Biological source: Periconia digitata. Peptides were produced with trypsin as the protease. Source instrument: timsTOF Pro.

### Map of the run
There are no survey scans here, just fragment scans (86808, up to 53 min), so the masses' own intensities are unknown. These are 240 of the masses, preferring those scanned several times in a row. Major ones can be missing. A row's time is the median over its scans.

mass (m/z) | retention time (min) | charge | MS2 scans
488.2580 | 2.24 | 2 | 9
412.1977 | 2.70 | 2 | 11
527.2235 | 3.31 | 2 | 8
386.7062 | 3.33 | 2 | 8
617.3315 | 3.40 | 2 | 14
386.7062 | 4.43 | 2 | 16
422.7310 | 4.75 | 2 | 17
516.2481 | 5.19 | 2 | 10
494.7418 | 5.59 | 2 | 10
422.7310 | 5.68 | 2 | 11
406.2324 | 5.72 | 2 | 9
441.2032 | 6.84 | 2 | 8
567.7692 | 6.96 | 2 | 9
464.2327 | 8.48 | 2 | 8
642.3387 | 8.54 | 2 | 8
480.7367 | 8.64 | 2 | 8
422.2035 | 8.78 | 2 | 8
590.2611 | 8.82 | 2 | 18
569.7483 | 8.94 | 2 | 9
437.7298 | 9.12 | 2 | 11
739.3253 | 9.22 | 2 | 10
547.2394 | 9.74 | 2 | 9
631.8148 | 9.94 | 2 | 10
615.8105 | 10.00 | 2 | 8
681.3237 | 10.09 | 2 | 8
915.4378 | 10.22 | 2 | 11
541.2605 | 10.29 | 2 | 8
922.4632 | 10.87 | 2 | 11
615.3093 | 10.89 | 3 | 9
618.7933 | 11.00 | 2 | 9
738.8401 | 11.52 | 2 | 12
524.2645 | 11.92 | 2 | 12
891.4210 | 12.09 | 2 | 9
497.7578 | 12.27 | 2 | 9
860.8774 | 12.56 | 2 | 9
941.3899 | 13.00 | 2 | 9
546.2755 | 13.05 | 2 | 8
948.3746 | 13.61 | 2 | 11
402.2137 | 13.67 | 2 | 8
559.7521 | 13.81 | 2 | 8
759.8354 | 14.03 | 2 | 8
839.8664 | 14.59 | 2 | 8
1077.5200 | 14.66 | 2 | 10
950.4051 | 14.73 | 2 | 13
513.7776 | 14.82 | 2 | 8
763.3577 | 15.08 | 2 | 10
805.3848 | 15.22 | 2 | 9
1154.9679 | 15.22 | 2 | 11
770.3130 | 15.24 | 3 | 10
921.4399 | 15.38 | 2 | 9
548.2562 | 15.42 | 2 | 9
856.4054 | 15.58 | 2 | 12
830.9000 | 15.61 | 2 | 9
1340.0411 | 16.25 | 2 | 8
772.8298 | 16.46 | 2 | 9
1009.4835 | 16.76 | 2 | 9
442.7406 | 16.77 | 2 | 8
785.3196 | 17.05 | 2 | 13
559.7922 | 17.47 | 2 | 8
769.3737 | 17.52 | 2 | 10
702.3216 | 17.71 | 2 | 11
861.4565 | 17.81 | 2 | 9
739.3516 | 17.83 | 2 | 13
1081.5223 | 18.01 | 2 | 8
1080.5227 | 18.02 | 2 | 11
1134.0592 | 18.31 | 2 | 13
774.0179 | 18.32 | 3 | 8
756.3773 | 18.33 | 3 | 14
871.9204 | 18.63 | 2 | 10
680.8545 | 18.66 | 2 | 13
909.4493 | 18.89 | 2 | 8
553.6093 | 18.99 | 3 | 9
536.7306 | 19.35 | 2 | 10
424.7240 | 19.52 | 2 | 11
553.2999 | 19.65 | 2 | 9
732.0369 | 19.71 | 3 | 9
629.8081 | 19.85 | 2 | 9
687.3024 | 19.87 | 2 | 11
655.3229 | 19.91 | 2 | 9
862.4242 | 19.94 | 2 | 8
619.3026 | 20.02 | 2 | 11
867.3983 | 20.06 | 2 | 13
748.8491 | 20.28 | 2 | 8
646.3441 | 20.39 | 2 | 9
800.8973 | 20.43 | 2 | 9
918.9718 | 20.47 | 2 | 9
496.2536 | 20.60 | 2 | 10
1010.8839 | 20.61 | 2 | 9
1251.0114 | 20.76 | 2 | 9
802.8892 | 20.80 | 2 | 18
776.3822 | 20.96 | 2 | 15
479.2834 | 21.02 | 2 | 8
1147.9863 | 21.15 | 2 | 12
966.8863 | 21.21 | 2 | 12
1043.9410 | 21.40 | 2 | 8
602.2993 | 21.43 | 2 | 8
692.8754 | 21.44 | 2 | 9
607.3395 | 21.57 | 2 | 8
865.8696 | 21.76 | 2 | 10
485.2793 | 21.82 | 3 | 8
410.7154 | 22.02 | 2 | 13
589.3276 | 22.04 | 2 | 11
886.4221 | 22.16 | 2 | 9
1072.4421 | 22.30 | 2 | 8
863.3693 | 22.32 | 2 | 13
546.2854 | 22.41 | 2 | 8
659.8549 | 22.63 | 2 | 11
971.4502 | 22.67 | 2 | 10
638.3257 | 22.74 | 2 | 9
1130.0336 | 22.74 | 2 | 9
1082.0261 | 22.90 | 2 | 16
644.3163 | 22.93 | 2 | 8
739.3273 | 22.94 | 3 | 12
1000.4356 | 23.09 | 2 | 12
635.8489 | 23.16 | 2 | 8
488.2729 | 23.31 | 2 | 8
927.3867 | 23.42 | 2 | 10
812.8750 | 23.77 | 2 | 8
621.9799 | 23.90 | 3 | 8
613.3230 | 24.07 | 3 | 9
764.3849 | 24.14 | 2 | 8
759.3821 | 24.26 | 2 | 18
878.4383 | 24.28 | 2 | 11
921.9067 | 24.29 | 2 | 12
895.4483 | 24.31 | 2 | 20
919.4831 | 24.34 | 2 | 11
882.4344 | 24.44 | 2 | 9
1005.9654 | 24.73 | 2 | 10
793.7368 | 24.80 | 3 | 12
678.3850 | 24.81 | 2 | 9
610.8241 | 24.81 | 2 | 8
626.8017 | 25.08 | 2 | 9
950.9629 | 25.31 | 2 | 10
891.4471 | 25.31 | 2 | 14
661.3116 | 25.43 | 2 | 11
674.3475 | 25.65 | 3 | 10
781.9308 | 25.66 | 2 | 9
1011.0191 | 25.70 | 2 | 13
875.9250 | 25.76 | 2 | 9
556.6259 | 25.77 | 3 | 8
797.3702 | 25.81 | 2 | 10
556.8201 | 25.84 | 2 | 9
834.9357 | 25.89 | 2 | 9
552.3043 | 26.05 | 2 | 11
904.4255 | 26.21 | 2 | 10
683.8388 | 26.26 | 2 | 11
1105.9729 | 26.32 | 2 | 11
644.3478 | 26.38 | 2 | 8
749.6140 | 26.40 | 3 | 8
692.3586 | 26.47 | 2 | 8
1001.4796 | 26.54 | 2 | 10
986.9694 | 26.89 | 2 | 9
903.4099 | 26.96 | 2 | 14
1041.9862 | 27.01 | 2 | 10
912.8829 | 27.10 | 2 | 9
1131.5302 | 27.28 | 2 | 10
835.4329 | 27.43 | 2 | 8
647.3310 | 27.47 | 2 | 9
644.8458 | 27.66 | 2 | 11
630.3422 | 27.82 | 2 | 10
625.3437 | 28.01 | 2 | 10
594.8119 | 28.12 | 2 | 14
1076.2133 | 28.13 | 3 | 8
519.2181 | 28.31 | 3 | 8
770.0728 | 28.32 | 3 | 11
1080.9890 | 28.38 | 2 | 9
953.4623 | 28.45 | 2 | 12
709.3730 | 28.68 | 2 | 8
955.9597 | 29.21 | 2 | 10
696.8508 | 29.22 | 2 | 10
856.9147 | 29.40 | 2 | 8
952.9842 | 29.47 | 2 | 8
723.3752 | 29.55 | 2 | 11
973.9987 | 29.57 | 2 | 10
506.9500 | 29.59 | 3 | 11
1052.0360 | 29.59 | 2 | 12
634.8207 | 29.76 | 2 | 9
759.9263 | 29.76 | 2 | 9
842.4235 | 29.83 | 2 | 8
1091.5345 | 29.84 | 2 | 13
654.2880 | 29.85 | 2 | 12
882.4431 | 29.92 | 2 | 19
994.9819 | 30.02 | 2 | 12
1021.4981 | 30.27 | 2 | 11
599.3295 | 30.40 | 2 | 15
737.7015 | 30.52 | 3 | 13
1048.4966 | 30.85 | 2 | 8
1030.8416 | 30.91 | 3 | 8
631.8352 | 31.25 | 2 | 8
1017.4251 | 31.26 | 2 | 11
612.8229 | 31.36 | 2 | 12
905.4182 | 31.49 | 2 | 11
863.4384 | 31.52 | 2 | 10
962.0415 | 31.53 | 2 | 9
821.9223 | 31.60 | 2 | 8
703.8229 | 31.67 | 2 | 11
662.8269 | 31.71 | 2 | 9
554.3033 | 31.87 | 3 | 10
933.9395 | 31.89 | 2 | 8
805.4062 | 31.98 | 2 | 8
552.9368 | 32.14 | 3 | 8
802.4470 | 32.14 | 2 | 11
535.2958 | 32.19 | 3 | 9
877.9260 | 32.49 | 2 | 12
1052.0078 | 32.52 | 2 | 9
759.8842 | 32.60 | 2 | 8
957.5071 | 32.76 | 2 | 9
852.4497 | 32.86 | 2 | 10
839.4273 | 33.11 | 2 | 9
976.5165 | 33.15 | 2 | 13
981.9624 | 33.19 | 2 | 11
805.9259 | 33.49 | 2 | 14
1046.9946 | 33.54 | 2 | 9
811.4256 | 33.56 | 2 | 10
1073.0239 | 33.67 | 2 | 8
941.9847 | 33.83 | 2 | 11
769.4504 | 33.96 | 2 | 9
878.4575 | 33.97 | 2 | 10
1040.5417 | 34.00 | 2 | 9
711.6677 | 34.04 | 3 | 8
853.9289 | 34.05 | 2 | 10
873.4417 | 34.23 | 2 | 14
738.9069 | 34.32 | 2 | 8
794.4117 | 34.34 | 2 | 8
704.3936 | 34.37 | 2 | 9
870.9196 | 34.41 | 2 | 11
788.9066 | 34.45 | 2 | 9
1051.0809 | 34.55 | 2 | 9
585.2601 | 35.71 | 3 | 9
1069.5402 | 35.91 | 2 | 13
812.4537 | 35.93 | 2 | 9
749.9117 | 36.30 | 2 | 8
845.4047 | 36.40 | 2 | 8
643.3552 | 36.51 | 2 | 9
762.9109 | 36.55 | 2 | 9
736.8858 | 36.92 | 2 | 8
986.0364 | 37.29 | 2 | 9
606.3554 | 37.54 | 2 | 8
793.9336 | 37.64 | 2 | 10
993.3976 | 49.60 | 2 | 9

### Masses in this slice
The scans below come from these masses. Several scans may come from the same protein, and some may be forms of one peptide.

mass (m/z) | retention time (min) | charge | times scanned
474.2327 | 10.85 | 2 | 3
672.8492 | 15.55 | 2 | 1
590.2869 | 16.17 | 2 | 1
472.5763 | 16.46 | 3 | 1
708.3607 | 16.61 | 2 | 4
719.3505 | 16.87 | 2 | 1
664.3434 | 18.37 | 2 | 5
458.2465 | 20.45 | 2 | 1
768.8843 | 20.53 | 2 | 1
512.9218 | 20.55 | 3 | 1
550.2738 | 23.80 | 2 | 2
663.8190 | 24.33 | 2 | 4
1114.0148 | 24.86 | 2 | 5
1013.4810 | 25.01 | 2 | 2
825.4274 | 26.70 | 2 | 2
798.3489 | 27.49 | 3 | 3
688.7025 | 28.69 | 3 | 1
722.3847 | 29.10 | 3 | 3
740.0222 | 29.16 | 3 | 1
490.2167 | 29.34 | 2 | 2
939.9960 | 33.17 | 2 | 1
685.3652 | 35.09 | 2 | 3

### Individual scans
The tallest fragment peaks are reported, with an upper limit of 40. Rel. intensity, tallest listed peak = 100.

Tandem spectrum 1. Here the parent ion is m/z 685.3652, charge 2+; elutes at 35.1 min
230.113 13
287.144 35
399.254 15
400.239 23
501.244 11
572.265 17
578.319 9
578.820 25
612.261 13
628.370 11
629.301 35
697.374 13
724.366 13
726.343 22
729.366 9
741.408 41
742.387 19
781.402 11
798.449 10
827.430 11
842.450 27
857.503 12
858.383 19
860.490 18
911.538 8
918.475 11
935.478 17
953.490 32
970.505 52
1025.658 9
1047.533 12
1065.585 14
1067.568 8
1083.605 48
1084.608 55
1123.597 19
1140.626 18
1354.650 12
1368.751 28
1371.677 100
Shortlist: {"TALLLDNTQLGPN": 0.99}
Labelled peaks: y2 +PN at 230.113, y8 at 858.383, b4 at 399.254, b7 +LDN at 741.408, b8 +T at 842.450, b9 +Q at 970.505, b10 +L at 1083.605, b11 +G at 1140.626, y7-NH3 at 726.343, b7-NH3 at 724.366, b9-NH3 at 953.490, b10-H2O at 1065.585, b11-NH3 at 1123.597, b10 isotope at 1084.608

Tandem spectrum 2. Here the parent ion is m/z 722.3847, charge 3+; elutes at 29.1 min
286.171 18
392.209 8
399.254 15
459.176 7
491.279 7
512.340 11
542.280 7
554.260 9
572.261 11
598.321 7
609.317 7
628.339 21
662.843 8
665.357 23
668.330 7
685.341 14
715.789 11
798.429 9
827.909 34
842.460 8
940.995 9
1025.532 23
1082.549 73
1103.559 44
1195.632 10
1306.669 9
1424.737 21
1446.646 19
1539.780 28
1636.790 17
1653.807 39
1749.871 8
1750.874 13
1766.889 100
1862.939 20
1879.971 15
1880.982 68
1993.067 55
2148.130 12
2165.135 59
Against scan 1, the neutral mass is about 795.42 Da heavier. Recurring here: that scan's b4 and b8. Moved by the same mass: scan 1's y2 to 1025.532 (y10 here), y8 to 1653.807 (y16 here).
Shortlist: {"TALLLDNTQLGPNSVHVSSAK": 0.99}
Labelled peaks: y4 at 392.209, y5 +V at 491.279, y6 +H at 628.339, y10 at 1025.532, y11 +G at 1082.549, y12 +L at 1195.632, y12^2 at 598.321, y14 +TQ at 1424.737, y16 +DN at 1653.807, y17 +L at 1766.889, y18 +L at 1879.971, y19 +L at 1993.067, b3 +TAL at 286.171, b4 +L at 399.254, b5 +L at 512.340, b8 +DNT at 842.460, y13-NH3 at 1306.669, y16-NH3 at 1636.790, y17-NH3 at 1749.871, y18-NH3 at 1862.939, precursor at 2165.135, internal-DNTQ at 459.176, y17-NH3 isotope at 1750.874

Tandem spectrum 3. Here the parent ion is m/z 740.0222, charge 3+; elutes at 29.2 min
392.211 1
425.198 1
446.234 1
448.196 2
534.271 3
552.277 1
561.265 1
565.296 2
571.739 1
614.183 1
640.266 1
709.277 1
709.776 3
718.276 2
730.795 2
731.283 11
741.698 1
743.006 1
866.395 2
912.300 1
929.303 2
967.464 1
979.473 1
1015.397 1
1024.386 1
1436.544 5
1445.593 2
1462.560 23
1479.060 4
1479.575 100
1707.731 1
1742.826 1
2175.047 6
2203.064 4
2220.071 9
Shortlist: {"TALLLDNTQLGPNSVHVSSAK + an iron(III) ion in place of three protons (+52.911 Da) (site open)": 0.40, "PYAVFFNQTGFANWWTLR": 0.05}
Labelled peaks, assuming the first: y4 at 392.211

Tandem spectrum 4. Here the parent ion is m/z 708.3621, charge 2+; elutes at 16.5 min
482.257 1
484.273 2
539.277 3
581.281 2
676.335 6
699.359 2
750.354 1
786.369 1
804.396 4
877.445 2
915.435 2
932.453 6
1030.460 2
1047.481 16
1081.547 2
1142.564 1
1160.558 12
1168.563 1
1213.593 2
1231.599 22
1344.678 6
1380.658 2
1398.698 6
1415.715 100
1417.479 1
Shortlist: {"ALAIDQQHGFSTK": 0.99}
Labelled peaks: y4 at 482.257, y5 +G at 539.277, y6 +H at 676.335, y7 +Q at 804.396, y8 +Q at 932.453, y9 +D at 1047.481, y10 +I at 1160.558, y11 +A at 1231.599, y12 +L at 1344.678, b5 at 484.273, b8 +QQH at 877.445, b11 +GFS at 1168.563, y8-NH3 at 915.435, y9-NH3 at 1030.460, y11-H2O at 1213.593, precursor-H2O^2 at 699.359, precursor at 1415.715

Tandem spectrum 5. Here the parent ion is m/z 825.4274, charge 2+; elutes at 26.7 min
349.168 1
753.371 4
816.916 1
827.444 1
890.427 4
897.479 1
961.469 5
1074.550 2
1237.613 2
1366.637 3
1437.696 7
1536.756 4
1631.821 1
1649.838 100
Shortlist: {"IVAEYLAHGYAISDK": 0.99}
Labelled peaks: y3 +SDK at 349.168, y7 at 753.371, y8 +H at 890.427, y9 +A at 961.469, y10 +L at 1074.550, y11 +Y at 1237.613, y12 +E at 1366.637, y13 +A at 1437.696, y14 +V at 1536.756, b8 at 897.479, precursor-NH3^2 at 816.916, precursor at 1649.838

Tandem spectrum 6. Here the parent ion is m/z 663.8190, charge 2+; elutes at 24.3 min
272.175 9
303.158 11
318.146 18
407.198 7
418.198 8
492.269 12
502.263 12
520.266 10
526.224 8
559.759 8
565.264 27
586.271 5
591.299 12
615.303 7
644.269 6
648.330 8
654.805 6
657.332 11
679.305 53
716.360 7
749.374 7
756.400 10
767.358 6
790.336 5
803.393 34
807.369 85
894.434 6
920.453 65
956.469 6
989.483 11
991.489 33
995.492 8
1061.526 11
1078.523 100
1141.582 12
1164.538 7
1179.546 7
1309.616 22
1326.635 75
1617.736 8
Shortlist: {"FTSALQNFDQR": 0.99}
Labelled peaks: y3 +DQR at 418.198, y4 +F at 565.264, y5 +N at 679.305, y6 +Q at 807.369, y7 +L at 920.453, y8 +A at 991.489, y9 +S at 1078.523, b5 at 520.266, b6 +Q at 648.330, y6-NH3 at 790.336, b3-H2O at 318.146, b5-H2O at 502.263, precursor at 1326.635

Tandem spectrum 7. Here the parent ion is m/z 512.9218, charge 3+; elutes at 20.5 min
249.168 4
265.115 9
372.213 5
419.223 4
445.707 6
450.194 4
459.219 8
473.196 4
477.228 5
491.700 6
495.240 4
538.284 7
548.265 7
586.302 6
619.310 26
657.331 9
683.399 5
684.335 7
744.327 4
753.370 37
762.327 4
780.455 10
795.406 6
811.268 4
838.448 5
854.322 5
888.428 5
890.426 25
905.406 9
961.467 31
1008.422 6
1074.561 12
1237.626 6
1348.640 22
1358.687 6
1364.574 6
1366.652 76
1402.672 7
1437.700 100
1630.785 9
Relative to scan 5, this peptide measures about 113.10 Da lighter. Shared peaks include scan 5's y7, y8, y9, y10, y11, y12 and y13.
Shortlist: {"VAEYLAHGYAISDK": 0.99}
Labelled peaks: y7 at 753.370, y8 +H at 890.426, y9 +A at 961.467, y10 +L at 1074.561, y11 +Y at 1237.626, y11^2 at 619.310, y12 +E at 1366.652, y13 +A at 1437.700, y12-H2O at 1348.640, internal-AEYL at 477.228

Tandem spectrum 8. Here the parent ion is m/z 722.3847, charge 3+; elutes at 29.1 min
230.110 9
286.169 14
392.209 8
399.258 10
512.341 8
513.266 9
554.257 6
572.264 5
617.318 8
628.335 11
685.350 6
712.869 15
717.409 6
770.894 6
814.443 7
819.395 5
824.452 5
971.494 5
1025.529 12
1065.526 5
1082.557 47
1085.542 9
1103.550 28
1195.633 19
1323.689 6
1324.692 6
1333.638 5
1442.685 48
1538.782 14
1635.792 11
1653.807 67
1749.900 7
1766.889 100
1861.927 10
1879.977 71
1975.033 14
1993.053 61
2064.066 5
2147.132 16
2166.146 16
Same precursor as scan 2 and at about the same time. Shared peaks include scan 2's y6, y10, y11, y12, y16, y17, y18 and y19.
Shortlist: {"TALLLDNTQLGPNSVHVSSAK": 0.99}
Labelled peaks: y4 at 392.209, y6 +HV at 628.335, y8 +SV at 814.443, y10 +PN at 1025.529, y10^2 at 513.266, y11 +G at 1082.557, y12 +L at 1195.633, y13 +Q at 1323.689, y14^2 +T at 712.869, y15 +N at 1538.782, y16 +D at 1653.807, y17 +L at 1766.889, y18 +L at 1879.977, y19 +L at 1993.053, b4 at 399.258, b5 +L at 512.341, y11-NH3 at 1065.526, y16-H2O at 1635.792, y19-H2O at 1975.033, b8-H2O at 824.452, internal-TQ at 230.110, y13 isotope at 1324.692

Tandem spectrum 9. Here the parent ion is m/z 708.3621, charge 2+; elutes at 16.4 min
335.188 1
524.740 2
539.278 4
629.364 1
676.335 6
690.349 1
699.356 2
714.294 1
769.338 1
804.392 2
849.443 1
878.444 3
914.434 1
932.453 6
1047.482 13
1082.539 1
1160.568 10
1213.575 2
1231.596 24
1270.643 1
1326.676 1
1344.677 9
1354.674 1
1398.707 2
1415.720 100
Same precursor as scan 4 and at about the same time. The peaks in common include scan 4's y5, y6, y7, y8, y9, y10, y11 and y12.
Shortlist: {"ALAIDQQHGFSTK": 0.99}
Labelled peaks: y3 +STK at 335.188, y5 +GF at 539.278, y6 +H at 676.335, y7 +Q at 804.392, y8 +Q at 932.453, y9 +D at 1047.482, y10 +I at 1160.568, y11 +A at 1231.596, y12 +L at 1344.677, y8-H2O at 914.434, y11-H2O at 1213.575, y12-H2O at 1326.676, precursor-H2O^2 at 699.356, precursor at 1415.720

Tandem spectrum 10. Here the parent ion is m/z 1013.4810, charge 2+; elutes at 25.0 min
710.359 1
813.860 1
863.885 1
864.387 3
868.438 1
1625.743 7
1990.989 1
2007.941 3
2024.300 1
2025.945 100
Shortlist: {"ISVTPTDNDSQSASVTFEK": 0.60}
Labelled peaks: y6 at 710.359, y8 +SA at 868.438, y15 at 1625.743, y16^2 +T at 863.885

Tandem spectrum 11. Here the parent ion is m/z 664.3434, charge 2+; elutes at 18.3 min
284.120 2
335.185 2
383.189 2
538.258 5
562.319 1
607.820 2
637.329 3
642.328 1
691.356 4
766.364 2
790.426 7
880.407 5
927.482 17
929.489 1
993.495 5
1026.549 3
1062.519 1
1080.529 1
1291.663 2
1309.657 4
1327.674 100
Shortlist: {"(+42.01)-ASTVHVENISTK": 0.99}
Labelled peaks: y3 +STK at 335.185, y5 +NI at 562.319, y6 +E at 691.356, y7 +V at 790.426, y8 +H at 927.482, y9 +V at 1026.549, y11^2 +ST at 607.820, b5 at 538.258, b6 +V at 637.329, b7 +E at 766.364, b8 +N at 880.407, b9 +I at 993.495, b10 +S at 1080.529, b3-H2O at 284.120, b4-H2O at 383.189, b10-H2O at 1062.519, precursor at 1327.674

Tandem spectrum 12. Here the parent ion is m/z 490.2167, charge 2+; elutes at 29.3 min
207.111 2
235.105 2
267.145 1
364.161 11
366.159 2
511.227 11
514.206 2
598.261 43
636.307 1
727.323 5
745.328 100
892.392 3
Shortlist: {"SFFSFC(+57.02)GK": 0.99}
Labelled peaks: y3 +C(+57.02)GK at 364.161, y4 +F at 511.227, y5 +S at 598.261, y6 +F at 745.328, y7 +F at 892.392, b2 +SF at 235.105, a2 at 207.111

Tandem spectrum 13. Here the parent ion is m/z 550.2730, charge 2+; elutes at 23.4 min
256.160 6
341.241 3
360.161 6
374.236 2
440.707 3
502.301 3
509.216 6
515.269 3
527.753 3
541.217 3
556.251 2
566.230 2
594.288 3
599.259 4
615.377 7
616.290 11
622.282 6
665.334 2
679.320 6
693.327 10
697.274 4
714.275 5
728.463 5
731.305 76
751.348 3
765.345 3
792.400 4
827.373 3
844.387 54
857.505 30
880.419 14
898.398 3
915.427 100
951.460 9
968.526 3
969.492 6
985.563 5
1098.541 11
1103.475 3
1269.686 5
Against scan 4, this peptide measures about 316.18 Da lighter. Shifted by that mass: scan 4's y6 to 360.161 (y3 here), y9 to 731.305 (y6 here), y10 to 844.387 (y7 here), y11 to 915.427 (y8 here).
Shortlist: {"ALAIDQQHGF": 0.99}
Labelled peaks: y3 +HGF at 360.161, y6 +DQQ at 731.305, y7 +I at 844.387, y8 +A at 915.427, b3 +ALA at 256.160, y5-NH3 at 599.259, y6-NH3 at 714.275, y7-NH3 at 827.373, y8-NH3 at 898.398

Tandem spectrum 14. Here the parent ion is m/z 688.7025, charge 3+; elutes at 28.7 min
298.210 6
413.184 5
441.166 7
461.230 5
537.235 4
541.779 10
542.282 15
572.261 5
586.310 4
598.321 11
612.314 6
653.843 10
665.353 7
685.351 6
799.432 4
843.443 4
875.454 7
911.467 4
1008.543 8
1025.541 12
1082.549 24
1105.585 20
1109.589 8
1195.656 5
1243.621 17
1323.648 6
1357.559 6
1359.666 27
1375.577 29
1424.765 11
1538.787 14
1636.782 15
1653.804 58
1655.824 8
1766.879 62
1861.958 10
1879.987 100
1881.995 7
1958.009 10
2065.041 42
Against scan 2, this peptide measures about 101.05 Da lighter. Recurring here: that scan's y10, y11, y12, y12^2, y14, y16, y17 and y18. Shifted by that mass: scan 2's b4 to 298.210 (b3 here).
Shortlist: {"ALLLDNTQLGPNSVHVSSAK": 0.90}
Labelled peaks: y10 at 1025.541, y11 +G at 1082.549, y11^2 at 541.779, y12 +L at 1195.656, y12^2 at 598.321, y14 +TQ at 1424.765, y15 +N at 1538.787, y16 +D at 1653.804, y17 +L at 1766.879, y18 +L at 1879.987, b3 +ALL at 298.210, y9-NH3 at 911.467, y13-NH3^2 at 653.843, y16-NH3 at 1636.782, y17-NH3^2 at 875.454, y18-H2O at 1861.958

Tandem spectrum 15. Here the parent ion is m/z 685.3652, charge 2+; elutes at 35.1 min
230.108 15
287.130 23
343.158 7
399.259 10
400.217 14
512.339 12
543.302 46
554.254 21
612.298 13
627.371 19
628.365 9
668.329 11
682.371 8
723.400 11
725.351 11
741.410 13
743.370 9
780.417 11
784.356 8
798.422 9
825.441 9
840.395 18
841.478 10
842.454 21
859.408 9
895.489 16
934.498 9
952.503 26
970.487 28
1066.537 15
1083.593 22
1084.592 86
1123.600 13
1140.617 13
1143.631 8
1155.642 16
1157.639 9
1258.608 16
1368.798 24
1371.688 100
Same precursor as scan 1 and at about the same time. Shared peaks include scan 1's b4, b7, b8, b10, b11 and y2.
Shortlist: {"TALLLDNTQLGPN": 0.99}
Labelled peaks: y2 +PN at 230.108, y3 +G at 287.130, y4 +L at 400.217, y7 +NTQ at 743.370, b4 at 399.259, b5 +L at 512.339, b6 +D at 627.371, b7 +N at 741.410, b8 +T at 842.454, b10 +QL at 1083.593, b11 +G at 1140.617, y6-NH3 at 612.298, y7-H2O at 725.351, y8-H2O at 840.395, y10-H2O at 1066.537, b7-H2O at 723.400, b8-NH3 at 825.441, b9-H2O at 952.503, b11-NH3 at 1123.600, internal-LDN at 343.158

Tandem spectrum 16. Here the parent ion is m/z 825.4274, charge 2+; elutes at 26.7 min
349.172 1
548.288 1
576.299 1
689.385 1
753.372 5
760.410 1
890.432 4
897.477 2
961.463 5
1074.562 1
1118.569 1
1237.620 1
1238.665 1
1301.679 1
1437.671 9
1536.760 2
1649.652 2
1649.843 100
Same precursor as scan 5 and at about the same time. Shared peaks include scan 5's y3, y7, y8, y9, y10, y11, y13 and y14.
Shortlist: {"IVAEYLAHGYAISDK": 0.99}
Labelled peaks: y3 +SDK at 349.172, y7 at 753.372, y8 +H at 890.432, y9 +A at 961.463, y10 +L at 1074.562, y11 +Y at 1237.620, y13 +AE at 1437.671, y14 +V at 1536.760, b5 at 576.299, b6 +L at 689.385, b7 +A at 760.410, b8 +H at 897.477, b12 at 1301.679, precursor at 1649.843

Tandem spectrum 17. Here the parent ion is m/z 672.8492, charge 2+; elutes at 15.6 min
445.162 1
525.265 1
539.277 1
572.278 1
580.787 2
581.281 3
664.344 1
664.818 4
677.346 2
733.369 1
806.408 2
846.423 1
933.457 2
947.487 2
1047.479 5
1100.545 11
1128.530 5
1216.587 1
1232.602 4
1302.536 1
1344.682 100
Compared with scan 4, this peptide measures about 71.03 Da lighter. The peaks in common include that scan's y5 and y9. Shifted by that mass: that scan's b8 to 806.408 (b7 here).
Shortlist: {"LAIDQQHGFSTK": 0.75}
Labelled peaks: y5 at 539.277, y9 at 1047.479, y10^2 +I at 580.787, b7 at 806.408, y10-NH3^2 at 572.278, b8-NH3 at 846.423, precursor-NH3^2 at 664.344, precursor at 1344.682

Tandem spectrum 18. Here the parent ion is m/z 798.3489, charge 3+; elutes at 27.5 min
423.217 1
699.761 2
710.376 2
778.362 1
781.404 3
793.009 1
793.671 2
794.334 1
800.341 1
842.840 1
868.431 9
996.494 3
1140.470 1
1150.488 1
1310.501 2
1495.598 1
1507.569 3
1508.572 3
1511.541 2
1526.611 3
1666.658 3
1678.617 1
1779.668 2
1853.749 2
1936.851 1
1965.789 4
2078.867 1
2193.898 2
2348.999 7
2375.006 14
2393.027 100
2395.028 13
Shortlist: {"ISNISVTPTDNDSQSASVTFEK with an iron(III) ion in place of three protons (+52.911 Da); the site is not settled": 0.90}
Labelled peaks: y3 +FEK at 423.217, y6 +SVT at 710.376, y7 +A at 781.404, y8 +S at 868.431, y9 +Q at 996.494, y15 at 1678.617, y16 +T at 1779.668, y18 +SV at 1965.789, y19 +I at 2078.867, y21^2 +SN at 1140.470, b12 at 1310.501, b14-H2O at 1507.569, b14-NH3 at 1508.572, b16-NH3 at 1666.658, precursor at 2393.027

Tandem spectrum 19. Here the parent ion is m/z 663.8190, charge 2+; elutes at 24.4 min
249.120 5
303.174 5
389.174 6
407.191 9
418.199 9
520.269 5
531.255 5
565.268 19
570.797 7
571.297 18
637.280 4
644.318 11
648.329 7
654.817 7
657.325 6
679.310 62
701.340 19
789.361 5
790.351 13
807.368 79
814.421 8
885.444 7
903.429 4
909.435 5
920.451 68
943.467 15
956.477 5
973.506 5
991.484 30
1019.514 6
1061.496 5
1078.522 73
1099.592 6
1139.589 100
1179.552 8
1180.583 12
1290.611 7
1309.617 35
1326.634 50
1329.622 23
Same precursor as scan 6 and at about the same time. The peaks in common include that scan's b6, y3, y4, y5, y6, y7, y8 and y9.
Shortlist: {"FTSALQNFDQR": 0.99}
Labelled peaks: y2 +QR at 303.174, y3 +D at 418.199, y4 +F at 565.268, y5 +N at 679.310, y6 +Q at 807.368, y7 +L at 920.451, y8 +A at 991.484, y9 +S at 1078.522, y10 +T at 1179.552, b2 +FT at 249.120, b4 +SA at 407.191, b5 +L at 520.269, b6 +Q at 648.329, b8 +NF at 909.435, y6-H2O at 789.361, y6-NH3 at 790.351, y7-NH3 at 903.429, y9-NH3 at 1061.496, y9-NH3^2 at 531.255, b4-H2O at 389.174, precursor-H2O^2 at 654.817, precursor at 1326.634

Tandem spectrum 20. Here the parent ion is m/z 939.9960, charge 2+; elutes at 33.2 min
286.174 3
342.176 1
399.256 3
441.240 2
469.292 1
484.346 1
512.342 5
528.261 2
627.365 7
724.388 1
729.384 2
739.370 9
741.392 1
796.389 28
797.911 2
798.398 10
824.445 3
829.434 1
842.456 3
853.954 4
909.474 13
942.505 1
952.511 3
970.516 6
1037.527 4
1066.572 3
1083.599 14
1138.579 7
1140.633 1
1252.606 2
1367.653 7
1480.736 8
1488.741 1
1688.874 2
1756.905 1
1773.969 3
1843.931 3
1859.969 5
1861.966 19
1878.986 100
Against scan 2, this peptide measures about 286.15 Da lighter. The peaks in common include that scan's b3, b4, b5 and b8. Shifted by that mass: that scan's y6 to 342.176 (y3 here), y10 to 739.370 (y7 here), y11 to 796.389 (y8 here), y12 to 909.474 (y9 here), y14 to 1138.579 (y11 here).
Shortlist: {"TALLLDNTQLGPNSVHVS": 0.99}
Labelled peaks: y3 +HVS at 342.176, y4 +V at 441.240, y7 +PNS at 739.370, y8 +G at 796.389, y9 +L at 909.474, y10 +Q at 1037.527, y11 +T at 1138.579, y12 +N at 1252.606, y13 +D at 1367.653, y14 +L at 1480.736, y16^2 +LL at 853.954, b3 +TAL at 286.174, b4 +L at 399.256, b5 +L at 512.342, b6 +D at 627.365, b8 +NT at 842.456, b9 +Q at 970.516, b10 +L at 1083.599, b11 +G at 1140.633, y16-H2O at 1688.874, b7-NH3 at 724.388, b8-H2O at 824.445, b9-H2O at 952.511, b10-NH3 at 1066.572, b16-NH3^2 at 829.434, b17-NH3 at 1756.905, a5 at 484.346, precursor at 1878.986

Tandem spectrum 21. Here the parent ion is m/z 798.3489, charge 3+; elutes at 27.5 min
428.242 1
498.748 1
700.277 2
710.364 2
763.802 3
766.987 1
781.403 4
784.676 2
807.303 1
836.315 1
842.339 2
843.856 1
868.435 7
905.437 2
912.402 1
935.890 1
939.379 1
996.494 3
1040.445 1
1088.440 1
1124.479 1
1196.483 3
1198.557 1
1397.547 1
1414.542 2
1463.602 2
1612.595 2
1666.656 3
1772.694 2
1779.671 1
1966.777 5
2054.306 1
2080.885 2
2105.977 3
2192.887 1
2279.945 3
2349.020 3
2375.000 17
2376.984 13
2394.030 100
Shortlist: {"ISNISVTPTDNDSQSASVTFEK, carrying an iron(III) ion in place of three protons (+52.911 Da) at an undetermined site": 0.40}
Labelled peaks: y6 at 710.364, y7 +A at 781.403, y8 +S at 868.435, y9 +Q at 996.494, y9^2 at 498.748, y11 +DS at 1198.557, y16 at 1779.671, y20 at 2192.887, y21 +S at 2279.945, b4 at 428.242, b13 at 1397.547, b15 +QS at 1612.595, y20-NH3^2 at 1088.440, b16-NH3 at 1666.656

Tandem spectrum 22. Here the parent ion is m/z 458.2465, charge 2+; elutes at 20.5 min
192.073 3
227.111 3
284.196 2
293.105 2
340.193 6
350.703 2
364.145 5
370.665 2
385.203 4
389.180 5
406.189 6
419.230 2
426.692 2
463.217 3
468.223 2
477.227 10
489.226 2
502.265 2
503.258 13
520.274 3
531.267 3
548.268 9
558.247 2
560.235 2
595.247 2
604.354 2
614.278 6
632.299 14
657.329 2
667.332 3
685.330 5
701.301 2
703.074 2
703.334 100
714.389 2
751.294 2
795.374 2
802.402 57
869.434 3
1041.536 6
Against scan 5, this peptide measures about 734.36 Da lighter. Shifted by that mass: scan 5's y9 to 227.111 (y2 here), y10 to 340.193 (y3 here), y11 to 503.258 (y4 here), y13 to 703.334 (y6 here), y14 to 802.402 (y7 here).
Shortlist: {"IVAEYLAH": 0.99}
Labelled peaks: y2 +AH at 227.111, y3 +L at 340.193, y4 +Y at 503.258, y5 +E at 632.299, y6 +A at 703.334, y7 +V at 802.402, b3 +IVA at 284.196, y5-H2O at 614.278, y6-H2O at 685.330, internal-AEY at 364.145, internal-VAEY at 463.217, internal-AEYL at 477.227

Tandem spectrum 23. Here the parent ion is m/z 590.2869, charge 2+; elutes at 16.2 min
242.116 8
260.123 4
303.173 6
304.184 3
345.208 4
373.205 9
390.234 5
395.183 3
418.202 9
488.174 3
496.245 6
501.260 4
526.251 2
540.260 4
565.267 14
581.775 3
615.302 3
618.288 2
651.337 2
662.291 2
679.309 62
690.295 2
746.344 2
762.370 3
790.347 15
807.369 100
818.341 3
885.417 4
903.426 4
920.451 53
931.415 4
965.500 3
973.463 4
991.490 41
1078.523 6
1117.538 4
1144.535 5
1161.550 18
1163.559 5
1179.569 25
Compared with scan 6, this peptide measures about 147.06 Da lighter. Shared peaks include scan 6's y3, y4, y5, y6, y7, y8 and y9. Shifted by that mass: that scan's b5 to 373.205 (b4 here), b6 to 501.260 (b5 here).
Shortlist: {"TSALQNFDQR": 0.99}
Labelled peaks: y2 +QR at 303.173, y3 +D at 418.202, y4 +F at 565.267, y5 +N at 679.309, y6 +Q at 807.369, y7 +L at 920.451, y8 +A at 991.490, y8^2 at 496.245, y9 +S at 1078.523, b3 +TSA at 260.123, b4 +L at 373.205, b5 +Q at 501.260, b6 +N at 615.302, b7 +F at 762.370, y5-NH3 at 662.291, y6-NH3 at 790.347, y6-H2O^2 at 395.183, y7-NH3 at 903.426, y8-H2O at 973.463, b3-H2O at 242.116, a4 at 345.208, precursor-NH3^2 at 581.775, precursor at 1179.569

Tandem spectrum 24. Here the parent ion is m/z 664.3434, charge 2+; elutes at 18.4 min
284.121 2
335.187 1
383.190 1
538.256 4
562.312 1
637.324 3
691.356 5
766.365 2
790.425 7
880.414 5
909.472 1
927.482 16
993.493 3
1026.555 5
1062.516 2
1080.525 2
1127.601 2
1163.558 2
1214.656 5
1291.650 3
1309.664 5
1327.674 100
The same precursor as scan 11 and at about the same time. Recurring here: scan 11's b9, b10, y3, y5, y6, y7, y8 and y9.
Shortlist: {"(+42.01)-ASTVHVENISTK": 0.99}
Labelled peaks: y3 +STK at 335.187, y5 +NI at 562.312, y6 +E at 691.356, y7 +V at 790.425, y8 +H at 927.482, y9 +V at 1026.555, y10 +T at 1127.601, b5 at 538.256, b6 +V at 637.324, b7 +E at 766.365, b8 +N at 880.414, b9 +I at 993.493, b10 +S at 1080.525, y8-H2O at 909.472, b3-H2O at 284.121, b4-H2O at 383.190, b10-H2O at 1062.516, b11-H2O at 1163.558, precursor at 1327.674

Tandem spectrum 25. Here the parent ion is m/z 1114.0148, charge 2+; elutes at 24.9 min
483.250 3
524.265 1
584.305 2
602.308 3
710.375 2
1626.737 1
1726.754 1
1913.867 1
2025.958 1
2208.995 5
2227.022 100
Shortlist: {"SNISVTPTDNDSQSASVTFEK": 0.90}
Labelled peaks: y4 at 524.265, y6 +SV at 710.375, y16 at 1726.754, y19 +ISV at 2025.958, b6 at 602.308, b5-H2O at 483.250, b6-H2O at 584.305, precursor at 2227.022

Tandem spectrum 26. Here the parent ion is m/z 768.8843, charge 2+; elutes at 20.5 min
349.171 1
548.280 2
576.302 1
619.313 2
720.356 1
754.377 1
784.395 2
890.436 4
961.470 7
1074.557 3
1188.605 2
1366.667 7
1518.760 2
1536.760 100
Same neutral mass as scan 7, at another charge and at about the same time. The peaks in common include scan 7's y8, y9, y10, y11^2 and y12.
Shortlist: {"VAEYLAHGYAISDK": 0.99}
Labelled peaks: y3 +SDK at 349.171, y8 at 890.436, y9 +A at 961.470, y10 +L at 1074.557, y11^2 +Y at 619.313, y12 +E at 1366.667, b5 at 576.302, b7 +AH at 784.395, b11 at 1188.605, precursor at 1536.760

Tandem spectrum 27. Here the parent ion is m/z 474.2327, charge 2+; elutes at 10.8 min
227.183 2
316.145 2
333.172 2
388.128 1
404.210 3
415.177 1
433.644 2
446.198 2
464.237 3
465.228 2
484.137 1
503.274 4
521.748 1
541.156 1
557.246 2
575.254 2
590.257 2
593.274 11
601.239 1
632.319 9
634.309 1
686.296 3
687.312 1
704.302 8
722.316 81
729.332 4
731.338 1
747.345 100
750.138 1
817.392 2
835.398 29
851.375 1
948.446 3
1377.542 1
Shortlist: {"SIDEVAGEK": 0.99}
Labelled peaks: y3 +GEK at 333.172, y4 +A at 404.210, y5 +V at 503.274, y6 +E at 632.319, y7 +D at 747.345, b3 +SID at 316.145, y7-H2O at 729.332, precursor-H2O^2 at 465.228, internal-DEVA at 415.177

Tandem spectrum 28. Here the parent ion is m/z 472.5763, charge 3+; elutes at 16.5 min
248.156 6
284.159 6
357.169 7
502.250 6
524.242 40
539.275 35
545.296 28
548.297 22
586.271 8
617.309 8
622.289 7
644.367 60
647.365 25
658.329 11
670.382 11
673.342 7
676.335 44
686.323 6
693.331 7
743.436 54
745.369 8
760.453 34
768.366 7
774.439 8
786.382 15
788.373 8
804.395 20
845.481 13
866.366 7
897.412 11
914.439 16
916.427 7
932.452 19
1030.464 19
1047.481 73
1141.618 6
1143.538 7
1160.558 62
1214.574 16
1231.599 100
Same neutral mass as scan 4, in a different charge state and at about the same time. Shared peaks include scan 4's y5, y6, y7, y8, y9, y10 and y11.
Shortlist: {"ALAIDQQHGFSTK": 0.99}
Labelled peaks: y2 +TK at 248.156, y5 +GFS at 539.275, y6 +H at 676.335, y7 +Q at 804.395, y8 +Q at 932.452, y9 +D at 1047.481, y9^2 at 524.242, y10 +I at 1160.558, y11 +A at 1231.599, y6-H2O at 658.329, y7-H2O at 786.382, y8-H2O at 914.439, y9-NH3 at 1030.464, y10-NH3 at 1143.538, y11-NH3 at 1214.574

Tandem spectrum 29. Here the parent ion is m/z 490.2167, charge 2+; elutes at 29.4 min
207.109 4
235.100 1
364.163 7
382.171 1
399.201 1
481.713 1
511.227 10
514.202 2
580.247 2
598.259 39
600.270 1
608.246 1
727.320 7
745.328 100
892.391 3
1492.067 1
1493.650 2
Same precursor as scan 12 and at about the same time. Recurring here: scan 12's y3, y4, y5, y6 and y7.
Shortlist: {"SFFSFC(+57.02)GK": 0.99}
Labelled peaks: y3 +C(+57.02)GK at 364.163, y4 +F at 511.227, y5 +S at 598.259, y6 +F at 745.328, y7 +F at 892.391, b3 +SFF at 382.171, y5-H2O at 580.247, y6-H2O at 727.320, a2 at 207.109

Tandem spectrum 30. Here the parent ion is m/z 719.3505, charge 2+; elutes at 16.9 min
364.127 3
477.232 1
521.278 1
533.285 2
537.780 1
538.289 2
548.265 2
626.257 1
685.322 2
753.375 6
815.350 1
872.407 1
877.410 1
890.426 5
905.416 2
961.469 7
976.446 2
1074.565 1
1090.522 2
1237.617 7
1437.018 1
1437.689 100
Against scan 7, the neutral mass is about 99.06 Da lighter. The peaks in common include scan 7's y7, y8, y9, y10 and y11.
Shortlist: {"AEYLAHGYAISDK": 0.99}
Labelled peaks: y5 at 533.285, y7 +GY at 753.375, y8 +H at 890.426, y9 +A at 961.469, y10 +L at 1074.565, y10^2 at 537.780, y11 +Y at 1237.617, b4 at 477.232, b5 +A at 548.265, b6 +H at 685.322, b8 +GY at 905.416, b9 +A at 976.446, a8 at 877.410, precursor at 1437.689

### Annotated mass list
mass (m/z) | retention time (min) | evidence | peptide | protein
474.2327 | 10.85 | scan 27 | SIDEVAGEK | RRM domain-containing protein (A0A9W4XR55)
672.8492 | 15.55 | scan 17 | LAIDQQHGFSTK (uncertain) | RRM domain-containing protein (A0A9W4XR55), if the peptide is right
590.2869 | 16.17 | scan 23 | TSALQNFDQR | RRM domain-containing protein (A0A9W4XR55)
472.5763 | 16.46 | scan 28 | ALAIDQQHGFSTK | RRM domain-containing protein (A0A9W4XR55)
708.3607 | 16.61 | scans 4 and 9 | ALAIDQQHGFSTK | RRM domain-containing protein (A0A9W4XR55)
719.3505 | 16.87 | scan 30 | AEYLAHGYAISDK | RRM domain-containing protein (A0A9W4XR55)
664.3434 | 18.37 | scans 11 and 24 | (+42.01)-ASTVHVENISTK | RRM domain-containing protein (A0A9W4XR55)
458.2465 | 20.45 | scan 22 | IVAEYLAH | RRM domain-containing protein (A0A9W4XR55)
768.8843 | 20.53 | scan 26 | VAEYLAHGYAISDK | RRM domain-containing protein (A0A9W4XR55)
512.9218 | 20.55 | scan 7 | VAEYLAHGYAISDK | RRM domain-containing protein (A0A9W4XR55)
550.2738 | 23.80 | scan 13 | ALAIDQQHGF | RRM domain-containing protein (A0A9W4XR55)
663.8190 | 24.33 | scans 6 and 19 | FTSALQNFDQR | RRM domain-containing protein (A0A9W4XR55)
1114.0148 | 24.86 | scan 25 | SNISVTPTDNDSQSASVTFEK | RRM domain-containing protein (A0A9W4XR55)
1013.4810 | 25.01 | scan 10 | ISVTPTDNDSQSASVTFEK (uncertain) | RRM domain-containing protein (A0A9W4XR55), if the peptide is right
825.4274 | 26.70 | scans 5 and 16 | IVAEYLAHGYAISDK | RRM domain-containing protein (A0A9W4XR55)
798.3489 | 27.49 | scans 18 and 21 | ISNISVTPTDNDSQSASVTFEK with an iron(III) ion in place of three protons (+52.911 Da); the site is not settled | RRM domain-containing protein (A0A9W4XR55)
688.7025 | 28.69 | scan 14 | ALLLDNTQLGPNSVHVSSAK | RRM domain-containing protein (A0A9W4XR55)
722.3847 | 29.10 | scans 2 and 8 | TALLLDNTQLGPNSVHVSSAK | RRM domain-containing protein (A0A9W4XR55)
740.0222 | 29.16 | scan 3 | TALLLDNTQLGPNSVHVSSAK with an iron(III) ion in place of three protons (+52.911 Da); the site is not settled (only a guess) | RRM domain-containing protein (A0A9W4XR55), if the peptide is right
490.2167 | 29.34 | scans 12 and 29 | SFFSFC(+57.02)GK | RRM domain-containing protein (A0A9W4XR55)
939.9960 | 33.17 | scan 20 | TALLLDNTQLGPNSVHVS | RRM domain-containing protein (A0A9W4XR55)
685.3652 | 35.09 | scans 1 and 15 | TALLLDNTQLGPN | RRM domain-containing protein (A0A9W4XR55)

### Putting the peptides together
- Scans 1, 2, 4, 5, 6, 7, 8, 9, 11, 12, 13, 14, 15, 16, 18, 19, 20, 22, 23, 24, 25, 26, 27, 28, 29 and 30: 17 peptides of RRM domain-containing protein (PDIGIT_LOCUS13774, A0A9W4XR55). These scans cover residues 2-13, 21-50, 56-85, 109-123 and 128-151 of its 277 residues. Scans 3, 10, 17 and 21 may belong here too.